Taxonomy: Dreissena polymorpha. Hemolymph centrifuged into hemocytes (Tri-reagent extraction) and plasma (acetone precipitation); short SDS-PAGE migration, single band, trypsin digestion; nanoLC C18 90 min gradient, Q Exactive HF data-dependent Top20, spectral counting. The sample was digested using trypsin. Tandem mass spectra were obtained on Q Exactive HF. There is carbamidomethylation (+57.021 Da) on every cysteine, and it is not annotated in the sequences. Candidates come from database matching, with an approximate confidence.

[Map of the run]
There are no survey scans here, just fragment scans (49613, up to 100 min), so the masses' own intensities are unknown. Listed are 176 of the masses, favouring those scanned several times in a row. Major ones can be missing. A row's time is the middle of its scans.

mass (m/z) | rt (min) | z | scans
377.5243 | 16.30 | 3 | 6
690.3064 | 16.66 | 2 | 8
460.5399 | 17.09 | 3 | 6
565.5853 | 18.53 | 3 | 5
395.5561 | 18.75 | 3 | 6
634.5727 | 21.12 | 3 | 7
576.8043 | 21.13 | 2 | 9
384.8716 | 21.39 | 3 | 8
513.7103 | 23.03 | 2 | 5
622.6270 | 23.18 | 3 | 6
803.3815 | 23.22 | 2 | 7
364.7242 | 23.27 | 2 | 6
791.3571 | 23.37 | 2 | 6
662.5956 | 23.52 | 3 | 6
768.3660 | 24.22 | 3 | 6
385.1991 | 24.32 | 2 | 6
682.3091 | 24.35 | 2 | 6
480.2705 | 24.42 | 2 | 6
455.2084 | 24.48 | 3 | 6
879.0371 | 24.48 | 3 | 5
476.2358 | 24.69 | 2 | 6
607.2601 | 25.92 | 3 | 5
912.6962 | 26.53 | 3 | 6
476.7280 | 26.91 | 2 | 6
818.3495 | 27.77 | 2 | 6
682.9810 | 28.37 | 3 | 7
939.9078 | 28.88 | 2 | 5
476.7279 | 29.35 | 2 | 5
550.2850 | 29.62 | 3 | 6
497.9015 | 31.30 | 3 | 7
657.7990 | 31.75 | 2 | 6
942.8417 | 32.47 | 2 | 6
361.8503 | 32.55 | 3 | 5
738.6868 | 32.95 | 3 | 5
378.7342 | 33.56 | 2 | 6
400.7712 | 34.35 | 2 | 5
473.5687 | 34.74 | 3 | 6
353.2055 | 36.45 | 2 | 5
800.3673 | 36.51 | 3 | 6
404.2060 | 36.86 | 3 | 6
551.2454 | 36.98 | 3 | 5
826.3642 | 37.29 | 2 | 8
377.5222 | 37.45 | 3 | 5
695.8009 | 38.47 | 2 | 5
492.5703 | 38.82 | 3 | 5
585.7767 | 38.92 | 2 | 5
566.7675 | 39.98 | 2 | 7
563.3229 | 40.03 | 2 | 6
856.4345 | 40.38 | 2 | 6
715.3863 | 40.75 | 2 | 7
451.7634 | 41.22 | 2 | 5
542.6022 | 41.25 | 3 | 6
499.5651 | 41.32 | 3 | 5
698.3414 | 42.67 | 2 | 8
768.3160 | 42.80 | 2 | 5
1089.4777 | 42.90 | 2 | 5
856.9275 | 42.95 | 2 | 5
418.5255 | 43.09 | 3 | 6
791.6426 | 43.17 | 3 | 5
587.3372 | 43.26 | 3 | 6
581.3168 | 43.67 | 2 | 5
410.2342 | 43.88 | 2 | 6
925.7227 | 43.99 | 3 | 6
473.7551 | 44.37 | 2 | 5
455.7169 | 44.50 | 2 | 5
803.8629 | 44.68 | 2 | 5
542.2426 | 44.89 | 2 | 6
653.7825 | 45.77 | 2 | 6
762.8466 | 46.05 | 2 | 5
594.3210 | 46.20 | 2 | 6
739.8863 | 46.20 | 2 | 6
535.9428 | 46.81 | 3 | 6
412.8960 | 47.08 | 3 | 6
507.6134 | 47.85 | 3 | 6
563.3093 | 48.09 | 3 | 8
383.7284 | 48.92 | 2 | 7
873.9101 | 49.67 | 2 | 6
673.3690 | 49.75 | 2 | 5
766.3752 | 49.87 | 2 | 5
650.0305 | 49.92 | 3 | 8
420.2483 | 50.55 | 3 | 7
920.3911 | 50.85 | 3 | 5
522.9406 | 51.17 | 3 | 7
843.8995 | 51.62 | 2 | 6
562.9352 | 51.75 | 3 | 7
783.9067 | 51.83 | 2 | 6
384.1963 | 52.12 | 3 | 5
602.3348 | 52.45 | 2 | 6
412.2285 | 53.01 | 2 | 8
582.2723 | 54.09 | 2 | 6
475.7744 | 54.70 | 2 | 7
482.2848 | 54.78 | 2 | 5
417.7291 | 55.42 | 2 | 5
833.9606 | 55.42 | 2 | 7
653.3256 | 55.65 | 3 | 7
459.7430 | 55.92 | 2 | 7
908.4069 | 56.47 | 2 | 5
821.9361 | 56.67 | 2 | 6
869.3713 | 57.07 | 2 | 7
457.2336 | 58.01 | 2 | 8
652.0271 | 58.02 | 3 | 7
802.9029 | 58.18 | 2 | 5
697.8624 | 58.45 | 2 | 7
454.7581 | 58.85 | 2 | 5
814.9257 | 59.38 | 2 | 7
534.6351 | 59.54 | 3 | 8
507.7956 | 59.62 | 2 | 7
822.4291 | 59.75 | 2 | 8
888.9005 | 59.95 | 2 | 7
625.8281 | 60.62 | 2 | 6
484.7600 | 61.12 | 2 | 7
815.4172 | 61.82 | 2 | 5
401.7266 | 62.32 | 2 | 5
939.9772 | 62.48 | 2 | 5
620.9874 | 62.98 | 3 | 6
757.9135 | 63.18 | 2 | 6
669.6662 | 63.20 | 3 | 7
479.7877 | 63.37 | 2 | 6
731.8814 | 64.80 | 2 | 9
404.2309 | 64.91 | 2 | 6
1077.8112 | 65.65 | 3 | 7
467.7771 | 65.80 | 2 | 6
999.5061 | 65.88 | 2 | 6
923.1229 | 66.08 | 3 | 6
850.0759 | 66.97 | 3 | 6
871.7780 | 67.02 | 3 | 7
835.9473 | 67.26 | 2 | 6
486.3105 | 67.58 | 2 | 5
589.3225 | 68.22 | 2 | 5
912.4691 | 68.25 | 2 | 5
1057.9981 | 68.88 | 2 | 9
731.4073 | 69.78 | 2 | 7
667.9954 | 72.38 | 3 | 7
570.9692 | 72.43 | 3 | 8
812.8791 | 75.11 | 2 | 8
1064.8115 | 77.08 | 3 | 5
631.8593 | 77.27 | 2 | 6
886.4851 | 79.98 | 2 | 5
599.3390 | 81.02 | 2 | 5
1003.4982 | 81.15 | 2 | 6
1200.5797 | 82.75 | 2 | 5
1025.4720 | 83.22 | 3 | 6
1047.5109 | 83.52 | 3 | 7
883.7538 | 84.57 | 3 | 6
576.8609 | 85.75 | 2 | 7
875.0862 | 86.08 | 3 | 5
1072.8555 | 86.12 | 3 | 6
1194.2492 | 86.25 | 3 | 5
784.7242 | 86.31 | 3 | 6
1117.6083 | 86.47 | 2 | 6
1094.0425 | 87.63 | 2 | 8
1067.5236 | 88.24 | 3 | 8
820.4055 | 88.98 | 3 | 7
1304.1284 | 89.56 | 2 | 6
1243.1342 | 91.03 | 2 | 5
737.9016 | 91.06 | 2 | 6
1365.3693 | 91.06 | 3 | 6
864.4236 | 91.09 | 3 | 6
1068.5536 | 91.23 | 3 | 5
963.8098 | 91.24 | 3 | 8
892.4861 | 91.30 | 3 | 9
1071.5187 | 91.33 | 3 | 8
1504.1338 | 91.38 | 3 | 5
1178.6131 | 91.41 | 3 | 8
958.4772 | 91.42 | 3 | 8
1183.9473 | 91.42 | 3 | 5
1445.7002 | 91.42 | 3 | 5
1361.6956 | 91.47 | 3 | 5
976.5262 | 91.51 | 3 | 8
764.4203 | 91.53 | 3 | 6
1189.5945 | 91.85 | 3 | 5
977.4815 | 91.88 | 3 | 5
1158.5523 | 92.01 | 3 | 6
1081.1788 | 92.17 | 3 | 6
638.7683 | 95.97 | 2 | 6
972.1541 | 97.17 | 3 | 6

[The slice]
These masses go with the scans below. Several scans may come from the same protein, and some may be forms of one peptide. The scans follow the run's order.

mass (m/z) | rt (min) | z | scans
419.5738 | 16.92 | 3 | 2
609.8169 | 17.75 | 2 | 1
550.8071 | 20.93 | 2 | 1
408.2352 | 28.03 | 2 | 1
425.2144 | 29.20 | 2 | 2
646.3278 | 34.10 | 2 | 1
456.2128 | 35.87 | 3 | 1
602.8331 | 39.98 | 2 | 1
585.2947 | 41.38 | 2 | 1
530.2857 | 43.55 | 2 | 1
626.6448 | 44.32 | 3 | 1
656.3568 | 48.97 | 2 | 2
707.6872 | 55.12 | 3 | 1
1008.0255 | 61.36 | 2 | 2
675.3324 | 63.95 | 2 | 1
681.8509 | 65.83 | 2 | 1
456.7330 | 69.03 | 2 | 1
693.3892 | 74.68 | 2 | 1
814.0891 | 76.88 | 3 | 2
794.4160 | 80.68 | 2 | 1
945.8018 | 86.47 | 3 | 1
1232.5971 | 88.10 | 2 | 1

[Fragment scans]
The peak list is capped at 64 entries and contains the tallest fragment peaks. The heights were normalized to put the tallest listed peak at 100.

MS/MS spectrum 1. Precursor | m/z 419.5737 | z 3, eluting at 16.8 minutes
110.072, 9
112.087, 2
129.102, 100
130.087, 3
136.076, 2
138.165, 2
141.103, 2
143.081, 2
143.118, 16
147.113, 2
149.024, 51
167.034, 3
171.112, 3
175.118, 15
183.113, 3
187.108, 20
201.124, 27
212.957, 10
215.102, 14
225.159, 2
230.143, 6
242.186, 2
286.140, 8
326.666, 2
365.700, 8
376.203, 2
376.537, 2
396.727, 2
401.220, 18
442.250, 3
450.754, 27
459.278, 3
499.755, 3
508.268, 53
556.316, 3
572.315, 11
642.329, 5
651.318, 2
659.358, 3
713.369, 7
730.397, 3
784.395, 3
Peak assignments:
immonium R-NH3	112.087
y1	175.118
b2-NH3	225.159
y4++	230.143
b2	242.186
internal DVA	286.140
y7++	365.700
y8++	401.220
y4-NH3	442.250
y9++	450.754
y4	459.278
y10-NH3++	499.755
y10++	508.268
y11++	572.315
y6-NH3	642.329
y6	659.358
y7-NH3	713.369
y7	730.397
What it could be: {"LKDVAAAEAGRR": 0.99}

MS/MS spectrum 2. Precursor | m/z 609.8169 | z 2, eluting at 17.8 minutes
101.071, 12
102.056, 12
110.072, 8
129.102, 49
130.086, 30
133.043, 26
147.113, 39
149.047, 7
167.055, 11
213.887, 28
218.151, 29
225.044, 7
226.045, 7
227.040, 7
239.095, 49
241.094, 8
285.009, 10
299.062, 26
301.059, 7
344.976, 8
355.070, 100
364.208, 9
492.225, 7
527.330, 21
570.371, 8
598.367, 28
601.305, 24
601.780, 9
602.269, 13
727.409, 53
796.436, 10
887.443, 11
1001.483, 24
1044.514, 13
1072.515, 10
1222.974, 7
Peak assignments:
immonium E	102.056
y1-H2O	129.102
y1-NH3	130.086
immonium C(cam)	133.043
y1	147.113
y2	218.151
b7++	364.208
y4	492.225
b5	527.330
a6	570.371
b6	598.367
prec-NH3++	601.305
b7	727.409
b8	887.443
b9	1001.483
y10-H2O	1044.514
b10	1072.515
What it could be: {"RLSAVAECNAK": 0.99}

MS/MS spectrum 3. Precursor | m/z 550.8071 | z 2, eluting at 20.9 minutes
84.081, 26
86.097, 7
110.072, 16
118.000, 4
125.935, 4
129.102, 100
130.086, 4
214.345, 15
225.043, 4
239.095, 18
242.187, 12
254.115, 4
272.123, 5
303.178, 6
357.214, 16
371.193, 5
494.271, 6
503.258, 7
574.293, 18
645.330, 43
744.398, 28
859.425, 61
Compared with scan 1, the neutral mass is about 156.10 Da lighter. The peaks in common include scan 1's b2. Shifted by that mass, divided by the ion's charge: that scan's y4 to 303.178 (y3 here), y6 to 503.258 (y5 here), y7 to 574.293 (y6 here), y11++ to 494.271 (y10++ here).
Peak assignments:
immonium K-NH3	84.081
immonium L/I	86.097
b2	242.187
internal AAE-H2O	254.115
internal AAE	272.123
y3	303.178
b3	357.214
y10++	494.271
y5	503.258
y6	574.293
y7	645.330
y8	744.398
y9	859.425
What it could be: {"LKDVAAAEAGR": 0.99}

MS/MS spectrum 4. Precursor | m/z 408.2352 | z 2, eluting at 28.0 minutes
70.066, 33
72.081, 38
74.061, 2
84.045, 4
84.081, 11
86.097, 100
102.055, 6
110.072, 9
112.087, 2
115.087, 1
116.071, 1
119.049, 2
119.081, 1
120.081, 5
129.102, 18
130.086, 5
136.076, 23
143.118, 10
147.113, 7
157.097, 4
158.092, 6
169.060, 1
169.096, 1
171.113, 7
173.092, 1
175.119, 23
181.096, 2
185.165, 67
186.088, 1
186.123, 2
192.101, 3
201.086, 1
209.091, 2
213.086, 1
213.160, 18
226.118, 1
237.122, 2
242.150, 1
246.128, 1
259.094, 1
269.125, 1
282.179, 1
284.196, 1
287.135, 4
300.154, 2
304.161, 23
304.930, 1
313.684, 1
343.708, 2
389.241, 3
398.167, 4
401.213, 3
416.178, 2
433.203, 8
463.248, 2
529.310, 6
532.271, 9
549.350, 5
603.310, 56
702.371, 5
Peak assignments:
immonium V	72.081
immonium E-H2O	84.045
immonium L/I	86.097
immonium E	102.055
immonium R-NH3	112.087
internal VA-CO	143.118
y1-NH3	158.092
internal VA	171.113
y1	175.119
a2	185.165
b2	213.160
internal EE	259.094
b3	284.196
y2-NH3	287.135
internal AVE	300.154
y2	304.161
y3-NH3	416.178
y3	433.203
y4	532.271
y5	603.310
y6	702.371
What it could be: {"LVAVEER": 0.95}

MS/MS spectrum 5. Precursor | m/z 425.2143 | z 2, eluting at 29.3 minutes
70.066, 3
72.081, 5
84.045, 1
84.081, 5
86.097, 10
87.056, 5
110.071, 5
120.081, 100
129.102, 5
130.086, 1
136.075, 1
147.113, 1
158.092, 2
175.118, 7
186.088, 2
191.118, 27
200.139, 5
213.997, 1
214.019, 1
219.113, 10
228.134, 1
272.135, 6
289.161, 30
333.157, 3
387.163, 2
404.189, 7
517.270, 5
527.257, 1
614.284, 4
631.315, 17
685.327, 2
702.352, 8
Peak assignments:
immonium L/I	86.097
immonium N	87.056
immonium F	120.081
y1-NH3	158.092
y1	175.118
internal AN	186.088
a2	191.118
internal NI-CO	200.139
b2	219.113
internal NI	228.134
y2-NH3	272.135
y2	289.161
b3	333.157
y3-NH3	387.163
y3	404.189
y4	517.270
y5-NH3	614.284
y5	631.315
y6-NH3	685.327
y6	702.352
What it could be: {"FANIDNR": 0.99}

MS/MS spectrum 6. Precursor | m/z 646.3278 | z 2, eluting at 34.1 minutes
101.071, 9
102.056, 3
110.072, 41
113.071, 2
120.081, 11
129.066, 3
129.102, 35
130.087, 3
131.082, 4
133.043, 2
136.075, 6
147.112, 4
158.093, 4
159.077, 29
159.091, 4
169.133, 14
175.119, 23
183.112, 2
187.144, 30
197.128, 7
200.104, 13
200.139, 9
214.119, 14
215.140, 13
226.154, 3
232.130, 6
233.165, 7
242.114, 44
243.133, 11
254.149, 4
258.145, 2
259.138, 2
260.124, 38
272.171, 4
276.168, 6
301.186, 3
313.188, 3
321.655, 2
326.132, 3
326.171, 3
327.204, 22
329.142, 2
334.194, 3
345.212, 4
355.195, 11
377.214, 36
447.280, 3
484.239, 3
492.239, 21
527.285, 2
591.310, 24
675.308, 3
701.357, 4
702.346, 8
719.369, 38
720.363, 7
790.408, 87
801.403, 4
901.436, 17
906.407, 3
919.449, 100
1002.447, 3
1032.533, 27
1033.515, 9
Peak assignments:
immonium Q	101.071
immonium E	102.056
a2	131.082
y1-NH3	158.093
b2	159.077
y1	175.119
internal TI-CO	187.144
internal TI-H2O	197.128
internal AQ	200.104
internal TI	215.140
a3	232.130
b3-H2O	242.114
internal IE	243.133
y2-NH3	259.138
b3	260.124
y2	276.168
b4-H2O	355.195
y3	377.214
b5-H2O	484.239
y4	492.239
y5	591.310
y6-NH3	702.346
y6	719.369
y7	790.408
y8-H2O	901.436
y8	919.449
y9	1032.533
What it could be: {"TGTIEAQVDTTR": 0.99}

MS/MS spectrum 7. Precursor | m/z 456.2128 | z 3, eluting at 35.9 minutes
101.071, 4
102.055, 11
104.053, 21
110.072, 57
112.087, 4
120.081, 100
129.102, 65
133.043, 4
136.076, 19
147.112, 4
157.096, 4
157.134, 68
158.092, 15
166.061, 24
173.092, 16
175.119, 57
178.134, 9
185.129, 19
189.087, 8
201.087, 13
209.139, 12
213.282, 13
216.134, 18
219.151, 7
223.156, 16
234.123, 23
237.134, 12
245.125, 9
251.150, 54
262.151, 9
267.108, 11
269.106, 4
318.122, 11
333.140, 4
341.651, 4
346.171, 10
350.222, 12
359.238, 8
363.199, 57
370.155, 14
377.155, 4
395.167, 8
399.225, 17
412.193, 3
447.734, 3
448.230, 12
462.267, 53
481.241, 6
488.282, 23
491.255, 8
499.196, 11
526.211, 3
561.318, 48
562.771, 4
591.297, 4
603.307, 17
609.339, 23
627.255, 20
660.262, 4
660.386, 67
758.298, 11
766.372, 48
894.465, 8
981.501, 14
Peak assignments:
immonium Q	101.071
immonium E	102.055
immonium M	104.053
immonium H	110.072
immonium R-NH3	112.087
immonium F	120.081
y1-NH3	158.092
y1	175.119
y2-NH3	245.125
y2	262.151
y3-NH3	346.171
y3	363.199
b3	370.155
internal HEQ-H2O	377.155
internal HEQ	395.167
y4	462.267
b4	499.196
internal MHEQ	526.211
y5	609.339
b5	627.255
b6	758.298
What it could be: {"TMHEQMFVTSR": 0.99}

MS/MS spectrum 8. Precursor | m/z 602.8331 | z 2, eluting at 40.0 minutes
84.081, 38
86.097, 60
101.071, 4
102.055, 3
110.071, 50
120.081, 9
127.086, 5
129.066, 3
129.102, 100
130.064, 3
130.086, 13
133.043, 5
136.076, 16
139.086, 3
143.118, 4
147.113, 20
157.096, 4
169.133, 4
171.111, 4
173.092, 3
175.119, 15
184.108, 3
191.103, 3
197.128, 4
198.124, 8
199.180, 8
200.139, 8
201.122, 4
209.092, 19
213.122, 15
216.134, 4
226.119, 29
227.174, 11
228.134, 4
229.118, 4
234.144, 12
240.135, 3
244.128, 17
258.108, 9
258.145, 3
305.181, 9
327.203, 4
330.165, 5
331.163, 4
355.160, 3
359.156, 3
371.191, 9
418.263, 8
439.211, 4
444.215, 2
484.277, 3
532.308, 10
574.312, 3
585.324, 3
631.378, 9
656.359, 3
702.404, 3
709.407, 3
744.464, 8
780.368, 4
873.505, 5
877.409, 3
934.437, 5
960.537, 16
Peak assignments:
immonium K-NH3	84.081
immonium L/I	86.097
immonium E	102.055
y1-H2O	129.102
y1-NH3	130.086
y1	147.113
a2	216.134
b2-H2O	226.119
y2	234.144
b2	244.128
y5-NH3++	258.145
y3	305.181
internal LVN	327.203
internal SEL	330.165
b3	331.163
y4	418.263
y5	532.308
y6	631.378
y7	744.464
y8	873.505
y9	960.537
What it could be: {"DKSELVNLASK as its M+1 isotope": 0.99}

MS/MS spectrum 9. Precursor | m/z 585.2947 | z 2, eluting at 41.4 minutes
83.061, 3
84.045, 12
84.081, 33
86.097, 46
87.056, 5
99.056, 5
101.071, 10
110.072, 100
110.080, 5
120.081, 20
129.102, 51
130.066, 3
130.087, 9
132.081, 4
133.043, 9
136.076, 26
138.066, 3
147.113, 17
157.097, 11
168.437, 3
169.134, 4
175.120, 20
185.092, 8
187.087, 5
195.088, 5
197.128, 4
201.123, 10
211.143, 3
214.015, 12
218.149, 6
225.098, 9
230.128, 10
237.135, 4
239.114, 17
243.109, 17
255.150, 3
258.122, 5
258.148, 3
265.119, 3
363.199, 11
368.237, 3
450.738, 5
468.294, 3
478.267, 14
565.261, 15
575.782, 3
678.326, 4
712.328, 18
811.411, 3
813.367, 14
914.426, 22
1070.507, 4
Peak assignments:
immonium F	120.081
a2	129.102
b2	157.097
y1	175.120
y3	363.199
y5	565.261
y6	712.328
y7	813.367
y8	914.426
y10	1070.507
What it could be: {"VGVTTFSDTSR": 0.99}

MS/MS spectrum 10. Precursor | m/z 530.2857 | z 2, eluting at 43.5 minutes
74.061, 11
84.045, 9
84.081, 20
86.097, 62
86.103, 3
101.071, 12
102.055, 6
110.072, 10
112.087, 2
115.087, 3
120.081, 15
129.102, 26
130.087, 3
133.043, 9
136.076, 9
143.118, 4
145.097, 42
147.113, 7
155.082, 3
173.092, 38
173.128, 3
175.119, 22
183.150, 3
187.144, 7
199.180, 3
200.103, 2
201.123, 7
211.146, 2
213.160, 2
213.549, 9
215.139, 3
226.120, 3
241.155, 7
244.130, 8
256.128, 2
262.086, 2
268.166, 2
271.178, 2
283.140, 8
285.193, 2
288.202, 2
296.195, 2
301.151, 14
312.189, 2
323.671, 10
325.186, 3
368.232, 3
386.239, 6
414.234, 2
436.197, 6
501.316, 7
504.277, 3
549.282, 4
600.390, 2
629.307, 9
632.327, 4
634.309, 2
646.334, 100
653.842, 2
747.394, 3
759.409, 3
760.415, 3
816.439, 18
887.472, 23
Peak assignments:
a1	74.061
immonium L/I	86.097
immonium R-NH3	112.087
immonium C(cam)	133.043
a2	145.097
b2-H2O	155.082
b2	173.092
y1	175.119
internal LP-CO	183.150
internal LT-CO	187.144
internal AAG	200.103
internal LP	211.146
internal LT	215.139
b3-H2O	226.120
b3	244.130
internal TC	262.086
internal GLP	268.166
b4-H2O	283.140
b4	301.151
internal PLT	312.189
y5++	323.671
a5	386.239
b5	414.234
y3	436.197
y4	549.282
y5-NH3	629.307
y5	646.334
y7	816.439
y8	887.472
What it could be: {"TAAGLPLTCR": 0.99}

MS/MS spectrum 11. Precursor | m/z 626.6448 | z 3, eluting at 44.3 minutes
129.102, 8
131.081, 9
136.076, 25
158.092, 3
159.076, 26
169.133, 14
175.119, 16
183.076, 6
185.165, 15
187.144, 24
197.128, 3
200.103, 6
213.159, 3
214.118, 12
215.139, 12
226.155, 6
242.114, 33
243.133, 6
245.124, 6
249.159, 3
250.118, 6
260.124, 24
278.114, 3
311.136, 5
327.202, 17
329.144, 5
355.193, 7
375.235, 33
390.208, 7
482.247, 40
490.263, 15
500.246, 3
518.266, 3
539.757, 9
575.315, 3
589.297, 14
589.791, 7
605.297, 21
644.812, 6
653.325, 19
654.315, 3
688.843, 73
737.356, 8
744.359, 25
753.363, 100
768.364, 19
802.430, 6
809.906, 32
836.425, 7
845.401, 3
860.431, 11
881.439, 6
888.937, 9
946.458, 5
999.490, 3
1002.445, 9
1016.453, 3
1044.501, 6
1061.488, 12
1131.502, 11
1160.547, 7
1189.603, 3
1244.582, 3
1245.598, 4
Relative to scan 6, this peptide measures about 586.27 Da heavier. Shared peaks include scan 6's b2, b3 and y1.
Peak assignments:
a2	131.081
y1-NH3	158.092
b2	159.076
y1	175.119
internal TI-CO	187.144
internal TI-H2O	197.128
internal AQ	200.103
internal TI	215.139
b3-H2O	242.114
internal IE	243.133
y2-NH3	245.124
b3	260.124
internal EAQ-H2O	311.136
internal EAQ	329.144
y3	375.235
y8++	482.247
y4	490.263
internal RDDI	500.246
y9++	539.757
y10++	589.297
y11-NH3++	644.812
y11++	653.325
y12++	688.843
y6-NH3	744.359
y13++	753.363
y14++	809.906
y15++	860.431
y16++	888.937
y8-NH3	946.458
y9-NH3	1061.488
y10-NH3	1160.547
What it could be: {"TGTIEAQVDTTRDDISR": 0.99}
Apparently also in the isolation window: KNDHELVYLYSQGTGR [z=3] - y4 390.208, y5 518.266, y6 605.297, b6 737.356, y7 768.364, b7 836.425, b8 999.490

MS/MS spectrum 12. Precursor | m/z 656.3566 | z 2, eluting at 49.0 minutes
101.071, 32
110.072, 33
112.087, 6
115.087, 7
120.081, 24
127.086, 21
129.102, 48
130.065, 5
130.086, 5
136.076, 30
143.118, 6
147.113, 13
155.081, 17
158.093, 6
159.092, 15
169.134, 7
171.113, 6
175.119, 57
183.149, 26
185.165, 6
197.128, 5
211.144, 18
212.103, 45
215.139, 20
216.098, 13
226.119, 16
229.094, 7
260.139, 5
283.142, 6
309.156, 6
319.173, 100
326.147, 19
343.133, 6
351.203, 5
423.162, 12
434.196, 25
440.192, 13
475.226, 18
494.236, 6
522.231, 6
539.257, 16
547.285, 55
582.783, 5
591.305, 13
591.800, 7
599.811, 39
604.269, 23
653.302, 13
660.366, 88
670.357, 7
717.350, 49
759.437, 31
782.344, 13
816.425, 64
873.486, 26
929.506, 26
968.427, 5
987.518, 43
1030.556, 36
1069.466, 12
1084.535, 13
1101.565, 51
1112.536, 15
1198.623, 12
Peak assignments:
immonium R-NH3	112.087
y1-NH3	158.093
y1	175.119
a2	183.149
b2	211.144
internal PN	212.103
internal NN	229.094
y3	319.173
internal PNN	326.147
internal NNN	343.133
y4	434.196
internal PNNN	440.192
internal PNNNV	539.257
y5	547.285
y11-NH3++	591.305
y11++	599.811
y6	660.366
y7	759.437
y8	873.486
y9	987.518
y10-NH3	1084.535
y10	1101.565
y11	1198.623
What it could be: {"LPNNNVILDGSR": 0.99}

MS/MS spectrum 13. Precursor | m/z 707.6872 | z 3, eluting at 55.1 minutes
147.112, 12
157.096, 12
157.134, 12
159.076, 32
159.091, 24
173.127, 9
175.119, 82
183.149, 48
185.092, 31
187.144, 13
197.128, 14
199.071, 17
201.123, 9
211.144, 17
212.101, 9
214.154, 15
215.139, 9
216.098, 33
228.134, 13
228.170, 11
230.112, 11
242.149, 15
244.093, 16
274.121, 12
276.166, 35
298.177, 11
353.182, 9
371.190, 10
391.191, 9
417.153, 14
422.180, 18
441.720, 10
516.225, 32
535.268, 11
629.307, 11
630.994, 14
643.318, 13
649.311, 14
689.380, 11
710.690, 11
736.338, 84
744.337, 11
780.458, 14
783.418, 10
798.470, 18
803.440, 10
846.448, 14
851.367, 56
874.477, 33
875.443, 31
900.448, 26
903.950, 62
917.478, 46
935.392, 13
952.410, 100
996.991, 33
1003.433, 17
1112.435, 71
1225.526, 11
Peak assignments:
y1	175.119
b2-NH3	211.144
b2	228.170
internal ISP	298.177
internal EQL-H2O	353.182
internal EQL	371.190
y3	422.180
y4	535.268
y5	649.311
y6	736.338
b7-H2O	780.458
b7	798.470
y7	851.367
y8-NH3	935.392
y8	952.410
y9	1112.435
y10	1225.526
What it could be: {"VKEQLISPLCTDSNLCSR as its M+1 isotope": 0.99}

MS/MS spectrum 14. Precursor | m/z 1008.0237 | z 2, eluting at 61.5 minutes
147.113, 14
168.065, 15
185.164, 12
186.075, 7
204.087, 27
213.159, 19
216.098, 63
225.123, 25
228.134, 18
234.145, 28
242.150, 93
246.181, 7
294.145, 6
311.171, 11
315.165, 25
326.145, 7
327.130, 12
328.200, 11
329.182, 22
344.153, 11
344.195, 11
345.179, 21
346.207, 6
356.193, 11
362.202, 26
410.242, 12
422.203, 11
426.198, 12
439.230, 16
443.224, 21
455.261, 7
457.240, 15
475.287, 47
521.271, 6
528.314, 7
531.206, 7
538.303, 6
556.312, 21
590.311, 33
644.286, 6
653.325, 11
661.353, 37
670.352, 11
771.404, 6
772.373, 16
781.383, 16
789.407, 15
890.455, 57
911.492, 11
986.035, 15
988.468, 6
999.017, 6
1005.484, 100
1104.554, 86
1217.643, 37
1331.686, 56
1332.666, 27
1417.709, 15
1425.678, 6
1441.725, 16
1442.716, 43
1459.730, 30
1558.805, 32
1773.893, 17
Peak assignments:
y1	147.113
b2-NH3	225.123
y2	234.145
b2	242.150
b3-H2O	311.171
internal SQV	315.165
b3	329.182
y3-H2O	344.195
y3-NH3	345.179
internal QVQ	356.193
y3	362.202
b4-H2O	439.230
internal QSQV	443.224
b4	457.240
y4	475.287
a5	528.314
b5-H2O	538.303
b5	556.312
prec-H2O++	999.017
y12	1331.686
y13-H2O	1441.725
y13-NH3	1442.716
y13	1459.730
y14	1558.805
y16	1773.893
What it could be: {"LQSQVQTLVDTQ[-17.0265]ESLQSK": 0.65, "something else": 0.35}

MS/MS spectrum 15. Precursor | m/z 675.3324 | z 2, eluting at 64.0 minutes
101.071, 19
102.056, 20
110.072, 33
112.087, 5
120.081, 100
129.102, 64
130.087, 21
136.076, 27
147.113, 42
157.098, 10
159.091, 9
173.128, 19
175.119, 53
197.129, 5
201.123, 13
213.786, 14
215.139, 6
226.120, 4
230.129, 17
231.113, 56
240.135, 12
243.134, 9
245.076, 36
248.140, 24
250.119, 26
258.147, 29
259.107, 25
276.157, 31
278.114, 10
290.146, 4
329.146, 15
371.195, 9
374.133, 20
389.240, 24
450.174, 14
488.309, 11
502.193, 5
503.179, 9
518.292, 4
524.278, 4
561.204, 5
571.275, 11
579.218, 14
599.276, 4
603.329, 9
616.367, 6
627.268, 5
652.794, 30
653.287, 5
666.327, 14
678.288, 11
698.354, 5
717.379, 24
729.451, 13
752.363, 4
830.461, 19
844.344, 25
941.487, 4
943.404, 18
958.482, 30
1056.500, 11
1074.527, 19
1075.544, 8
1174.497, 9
Peak assignments:
a1	101.071
immonium E	102.056
immonium F	120.081
y1-H2O	129.102
y1-NH3	130.087
y1	147.113
internal EL-CO	215.139
internal EL	243.134
internal DE	245.076
a2	248.140
y2-H2O	258.147
b2-NH3	259.107
y2	276.157
internal NDV	329.146
b3-NH3	374.133
y3	389.240
y4	488.309
b4-H2O	502.193
b4-NH3	503.179
y5	603.329
prec-H2O++	666.327
y6	717.379
y7	830.461
b7-H2O	844.344
y8-H2O	941.487
b9-H2O	1056.500
What it could be: {"QFDELNDVIEK": 0.99}

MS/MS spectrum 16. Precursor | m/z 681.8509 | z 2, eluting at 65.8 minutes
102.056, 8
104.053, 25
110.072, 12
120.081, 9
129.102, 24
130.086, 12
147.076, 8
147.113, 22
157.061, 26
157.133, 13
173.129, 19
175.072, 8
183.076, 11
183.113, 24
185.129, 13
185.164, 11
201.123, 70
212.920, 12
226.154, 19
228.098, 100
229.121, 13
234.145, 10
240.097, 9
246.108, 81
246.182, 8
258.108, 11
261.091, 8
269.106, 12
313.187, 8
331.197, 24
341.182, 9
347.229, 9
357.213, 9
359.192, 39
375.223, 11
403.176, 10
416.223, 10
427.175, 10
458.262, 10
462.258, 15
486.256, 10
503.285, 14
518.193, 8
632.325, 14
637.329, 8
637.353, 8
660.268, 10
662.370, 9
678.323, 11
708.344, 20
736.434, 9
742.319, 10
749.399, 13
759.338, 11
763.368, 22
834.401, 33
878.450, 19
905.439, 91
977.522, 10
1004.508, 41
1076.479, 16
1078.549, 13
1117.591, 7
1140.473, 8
Peak assignments:
immonium E	102.056
immonium M	104.053
y1-H2O	129.102
y1-NH3	130.086
a2	147.076
y1	147.113
b2-H2O	157.061
internal AL-CO	157.133
b2	175.072
internal AL	185.129
b3-H2O	228.098
internal EQ-H2O	240.097
b3	246.108
y2	246.182
internal EQ	258.108
internal ME	261.091
a4	331.197
b4-H2O	341.182
y3-H2O	357.213
b4	359.192
y3	375.223
b5	458.262
y4-NH3	486.256
y4	503.285
internal MEQE	518.193
y5	632.325
y6	763.368
y7	834.401
y8	905.439
y9	1004.508
y10	1117.591
What it could be: {"SSALVAAMEQEVK": 0.99}

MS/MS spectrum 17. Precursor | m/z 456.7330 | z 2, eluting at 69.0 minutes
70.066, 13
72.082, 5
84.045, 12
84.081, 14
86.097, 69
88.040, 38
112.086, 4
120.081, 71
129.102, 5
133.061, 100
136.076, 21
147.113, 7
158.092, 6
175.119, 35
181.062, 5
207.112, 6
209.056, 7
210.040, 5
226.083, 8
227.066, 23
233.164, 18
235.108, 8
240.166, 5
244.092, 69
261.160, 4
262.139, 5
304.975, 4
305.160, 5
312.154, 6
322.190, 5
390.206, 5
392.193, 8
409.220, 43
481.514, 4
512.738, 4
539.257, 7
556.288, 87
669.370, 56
Peak assignments:
immonium Q-NH3	84.045
immonium L/I	86.097
a1	88.040
immonium R-NH3	112.086
immonium F	120.081
y1-NH3	158.092
y1	175.119
internal FS-CO	207.112
b2-H2O	226.083
b2-NH3	227.066
internal LF-CO	233.164
internal FS	235.108
b2	244.092
internal LF	261.160
y2-NH3	305.160
y2	322.190
y3-NH3	392.193
y3	409.220
y4-NH3	539.257
y4	556.288
y5	669.370
What it could be: {"DQLFSFR": 0.99}

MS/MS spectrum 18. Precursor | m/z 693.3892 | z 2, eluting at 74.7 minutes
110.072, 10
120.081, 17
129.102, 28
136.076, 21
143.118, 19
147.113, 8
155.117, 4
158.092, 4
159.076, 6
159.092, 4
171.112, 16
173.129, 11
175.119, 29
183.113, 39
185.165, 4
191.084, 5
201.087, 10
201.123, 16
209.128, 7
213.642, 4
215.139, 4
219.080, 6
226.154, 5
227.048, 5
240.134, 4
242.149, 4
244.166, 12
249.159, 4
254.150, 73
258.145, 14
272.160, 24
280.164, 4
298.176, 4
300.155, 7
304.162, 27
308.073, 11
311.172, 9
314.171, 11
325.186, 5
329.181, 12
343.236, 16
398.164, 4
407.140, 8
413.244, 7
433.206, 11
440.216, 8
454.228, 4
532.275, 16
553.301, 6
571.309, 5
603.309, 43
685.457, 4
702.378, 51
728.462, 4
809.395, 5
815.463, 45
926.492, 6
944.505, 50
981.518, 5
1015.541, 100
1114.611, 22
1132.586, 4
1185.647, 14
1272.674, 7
Compared with scan 4, this peptide measures about 570.31 Da heavier. The peaks in common include that scan's y1, y2, y3, y4, y5 and y6.
Peak assignments:
internal AV-CO	143.118
y1-NH3	158.092
internal SA	159.076
internal AV	171.112
a2	173.129
y1	175.119
b2-H2O	183.113
internal AE	201.087
b2	201.123
internal SAV-H2O	240.134
internal AVA	242.149
a3	244.166
b3-H2O	254.150
internal SAV	258.145
b3	272.160
internal VAE	300.155
y2	304.162
internal AEL	314.171
internal SAVA	329.181
y3	433.206
y4	532.275
b6-H2O	553.301
b6	571.309
y5	603.309
y6	702.378
y7	815.463
y8-H2O	926.492
y8	944.505
y9	1015.541
y10	1114.611
y11	1185.647
y12	1272.674
What it could be: {"LSAVAELVAVEER": 0.90}

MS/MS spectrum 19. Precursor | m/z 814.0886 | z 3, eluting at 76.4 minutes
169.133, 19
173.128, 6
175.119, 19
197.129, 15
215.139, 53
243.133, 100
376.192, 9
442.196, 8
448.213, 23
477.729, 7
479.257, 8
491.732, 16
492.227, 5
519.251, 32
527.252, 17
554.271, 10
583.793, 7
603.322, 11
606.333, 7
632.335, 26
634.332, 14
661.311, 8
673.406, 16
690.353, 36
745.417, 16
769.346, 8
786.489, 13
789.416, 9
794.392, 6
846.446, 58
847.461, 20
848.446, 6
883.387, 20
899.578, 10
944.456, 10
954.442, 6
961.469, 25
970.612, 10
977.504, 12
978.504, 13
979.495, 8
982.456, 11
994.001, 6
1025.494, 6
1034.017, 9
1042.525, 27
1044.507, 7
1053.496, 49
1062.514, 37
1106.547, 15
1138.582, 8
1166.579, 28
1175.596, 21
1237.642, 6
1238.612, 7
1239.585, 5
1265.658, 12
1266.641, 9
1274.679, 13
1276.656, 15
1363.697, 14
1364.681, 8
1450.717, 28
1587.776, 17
Peak assignments:
y1	175.119
y3	376.192
b8++	442.196
b9++	491.732
b10++	527.252
b11++	583.793
y5	603.322
y6	690.353
b7	769.346
y7	789.416
y8	846.446
b8	883.387
y9	961.469
b9	982.456
a10	1025.494
y10-H2O	1044.507
b10	1053.496
y10	1062.514
a11	1138.582
b11	1166.579
y11	1175.596
b12	1265.658
y12	1274.679
What it could be: {"GDRPEVDNVAIVLTDGVSNINSR": 0.99}
Apparently also in the isolation window: LEIPVGGSVHSSGIEMTLLAGSER [z=3] - b2 243.133, y4 448.213, y5 519.251, y6 632.335, y7 745.417, y9 977.504, y10 1106.547, y12 1276.656, y14 1450.717, y15 1587.776

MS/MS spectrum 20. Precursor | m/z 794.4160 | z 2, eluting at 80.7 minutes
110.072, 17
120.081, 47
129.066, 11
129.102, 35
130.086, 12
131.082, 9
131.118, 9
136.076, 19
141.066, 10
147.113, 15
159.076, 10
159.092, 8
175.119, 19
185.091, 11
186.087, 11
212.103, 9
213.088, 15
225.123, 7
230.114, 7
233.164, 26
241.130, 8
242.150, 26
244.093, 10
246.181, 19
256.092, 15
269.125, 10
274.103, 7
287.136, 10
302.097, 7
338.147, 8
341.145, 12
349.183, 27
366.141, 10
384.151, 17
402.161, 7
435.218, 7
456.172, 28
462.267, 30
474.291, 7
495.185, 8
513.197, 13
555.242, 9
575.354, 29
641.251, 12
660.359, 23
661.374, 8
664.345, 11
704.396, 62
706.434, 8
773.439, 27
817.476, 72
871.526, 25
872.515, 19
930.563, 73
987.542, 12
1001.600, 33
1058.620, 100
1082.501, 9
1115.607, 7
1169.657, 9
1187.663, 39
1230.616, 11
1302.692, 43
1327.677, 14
Peak assignments:
immonium F	120.081
y1-H2O	129.102
y1-NH3	130.086
y1	147.113
a2	233.164
y2	246.181
internal PDQ	341.145
internal PDQD	456.172
y4	474.291
internal PDQDV	555.242
y6	660.359
y12++	664.345
y7	773.439
y8	872.515
y9	987.542
y10	1115.607
y11	1230.616
y12	1327.677
What it could be: {"LFPDQDVLGELDVK": 0.99}

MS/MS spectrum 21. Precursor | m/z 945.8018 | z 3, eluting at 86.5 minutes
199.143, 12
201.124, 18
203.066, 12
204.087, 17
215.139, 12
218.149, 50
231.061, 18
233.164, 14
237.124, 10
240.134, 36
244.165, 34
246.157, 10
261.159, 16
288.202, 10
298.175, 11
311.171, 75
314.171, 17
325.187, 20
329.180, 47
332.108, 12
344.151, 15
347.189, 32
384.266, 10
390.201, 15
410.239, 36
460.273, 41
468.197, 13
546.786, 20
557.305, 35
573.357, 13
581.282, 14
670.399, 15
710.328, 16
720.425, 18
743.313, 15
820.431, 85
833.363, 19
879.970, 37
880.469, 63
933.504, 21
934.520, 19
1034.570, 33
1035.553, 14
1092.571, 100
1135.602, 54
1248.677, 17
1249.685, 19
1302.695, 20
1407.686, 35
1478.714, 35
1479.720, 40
Peak assignments:
y2-NH3	201.124
a2	203.066
y2	218.149
b2	231.061
internal PAA	240.134
internal PAAA	311.171
internal IEA	314.171
y3-H2O	329.180
b3	344.151
y3	347.189
internal EFL	390.201
internal PAAAV	410.239
y4	460.273
internal PAAAVF	557.305
y5	573.357
y6	720.425
y12	1407.686
y13	1478.714
y13 iso1	1479.720
What it could be: {"DDIPAAAVFLTNQASNENNEFLIEAK as its M+1 isotope": 0.90}

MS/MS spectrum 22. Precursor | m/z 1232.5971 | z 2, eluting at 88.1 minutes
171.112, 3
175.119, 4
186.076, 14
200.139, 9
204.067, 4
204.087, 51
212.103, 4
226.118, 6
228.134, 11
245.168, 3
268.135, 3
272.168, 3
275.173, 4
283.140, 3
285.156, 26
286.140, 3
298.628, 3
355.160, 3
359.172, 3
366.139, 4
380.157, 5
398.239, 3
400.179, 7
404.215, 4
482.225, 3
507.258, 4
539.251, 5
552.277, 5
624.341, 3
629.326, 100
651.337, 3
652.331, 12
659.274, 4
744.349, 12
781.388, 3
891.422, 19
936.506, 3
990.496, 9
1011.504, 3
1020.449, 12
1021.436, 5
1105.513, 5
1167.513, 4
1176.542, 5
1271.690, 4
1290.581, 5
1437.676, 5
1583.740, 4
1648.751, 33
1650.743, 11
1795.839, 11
Peak assignments:
b2	171.112
y2-H2O	200.139
internal PN	212.103
internal PQ	226.118
internal IN	228.134
y3	275.173
b3	285.156
internal LGD	286.140
internal PQE	355.160
internal FPN	359.172
b4	398.239
y4	404.215
b6-H2O	552.277
y6	629.326
b7-H2O	651.337
b7-NH3	652.331
y7	744.349
y8	891.422
y9	990.496
y10	1105.513
y11	1176.542
y12	1290.581
y13	1437.676
y15	1648.751
y16	1795.839
What it could be: {"GINLGDVFPNFNADVFDPQEGAK": 0.99}

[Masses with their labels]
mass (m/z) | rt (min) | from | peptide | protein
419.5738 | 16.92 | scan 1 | LKDVAAAEAGRR | Fibrinogen C-terminal domain-containing protein (A0A9D4EDV8)
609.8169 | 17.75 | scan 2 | RLSAVAECNAK | Fibrinogen C-terminal domain-containing protein (A0A9D4EDV8)
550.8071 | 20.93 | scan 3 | LKDVAAAEAGR | Fibrinogen C-terminal domain-containing protein (A0A9D4EDV8)
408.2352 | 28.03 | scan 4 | LVAVEER | Fibrinogen C-terminal domain-containing protein (A0A9D4EDV8)
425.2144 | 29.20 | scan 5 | FANIDNR | Fibrinogen C-terminal domain-containing protein (A0A9D4EDV8)
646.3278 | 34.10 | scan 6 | TGTIEAQVDTTR | Fibrinogen C-terminal domain-containing protein (A0A9D4EDV8)
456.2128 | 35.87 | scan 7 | TMHEQMFVTSR | Uncharacterized protein (A0A9D4I679)
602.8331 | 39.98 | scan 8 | DKSELVNLASK as its M+1 isotope | Uncharacterized protein (A0A9D4I679)
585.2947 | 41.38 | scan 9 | VGVTTFSDTSR | Uncharacterized protein (A0A9D4I679)
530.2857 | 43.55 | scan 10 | TAAGLPLTCR | Thioredoxin domain-containing protein (A0A9D4F9Z3)
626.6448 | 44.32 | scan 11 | TGTIEAQVDTTRDDISR | a variant or close relative of Fibrinogen C-terminal domain-containing protein (A0A9D4EDV8)
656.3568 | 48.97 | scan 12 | LPNNNVILDGSR | Uncharacterized protein (A0A9D4I679)
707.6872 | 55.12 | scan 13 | VKEQLISPLCTDSNLCSR as its M+1 isotope | Uncharacterized protein (A0A9D4I679)
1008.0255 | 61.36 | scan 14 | LQSQVQTLVDTQ[-17.0265]ESLQSK (uncertain) | a variant or close relative of Fibrinogen C-terminal domain-containing protein (A0A9D4EDV8), if the peptide is right
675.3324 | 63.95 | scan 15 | QFDELNDVIEK | Uncharacterized protein (A0A9D4I679)
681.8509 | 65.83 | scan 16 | SSALVAAMEQEVK | a variant or close relative of Fibrinogen C-terminal domain-containing protein (A0A9D4EDV8)
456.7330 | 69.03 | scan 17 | DQLFSFR | Uncharacterized protein (A0A9D4I679)
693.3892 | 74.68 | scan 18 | LSAVAELVAVEER | a variant or close relative of Fibrinogen C-terminal domain-containing protein (A0A9D4EDV8)
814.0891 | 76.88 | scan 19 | GDRPEVDNVAIVLTDGVSNINSR | Uncharacterized protein (A0A9D4I679)
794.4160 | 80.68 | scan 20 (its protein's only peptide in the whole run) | LFPDQDVLGELDVK | Laminin subunit alpha (A0A9D4HB69) (rests on one peptide)
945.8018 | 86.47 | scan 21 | DDIPAAAVFLTNQASNENNEFLIEAK as its M+1 isotope | Uncharacterized protein (A0A9D4I679)
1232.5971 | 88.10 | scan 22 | GINLGDVFPNFNADVFDPQEGAK | Thioredoxin domain-containing protein (A0A9D4F9Z3)

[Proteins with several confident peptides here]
- Scans 1, 2, 3, 4, 5, 6, 11, 16 and 18: 9 peptides of Fibrinogen C-terminal domain-containing protein (DPMN_177885, A0A9D4EDV8) or of its close relatives. Scan 14 may belong here too.
- Scans 7, 8, 9, 12, 13, 15, 17, 19 and 21: 9 peptides of Uncharacterized protein (DPMN_184266, A0A9D4I679). These scans cover residues 384-409, 428-438, 1134-1167, 1418-1428, 2191-2197, 2699-2710, 3217-3227 and 3350-3367 of its 3539 residues.
- Scans 10 and 22: 2 peptides of Thioredoxin domain-containing protein (DPMN_148507, A0A9D4F9Z3). These scans cover residues 2-24 and 124-133 of its 227 residues.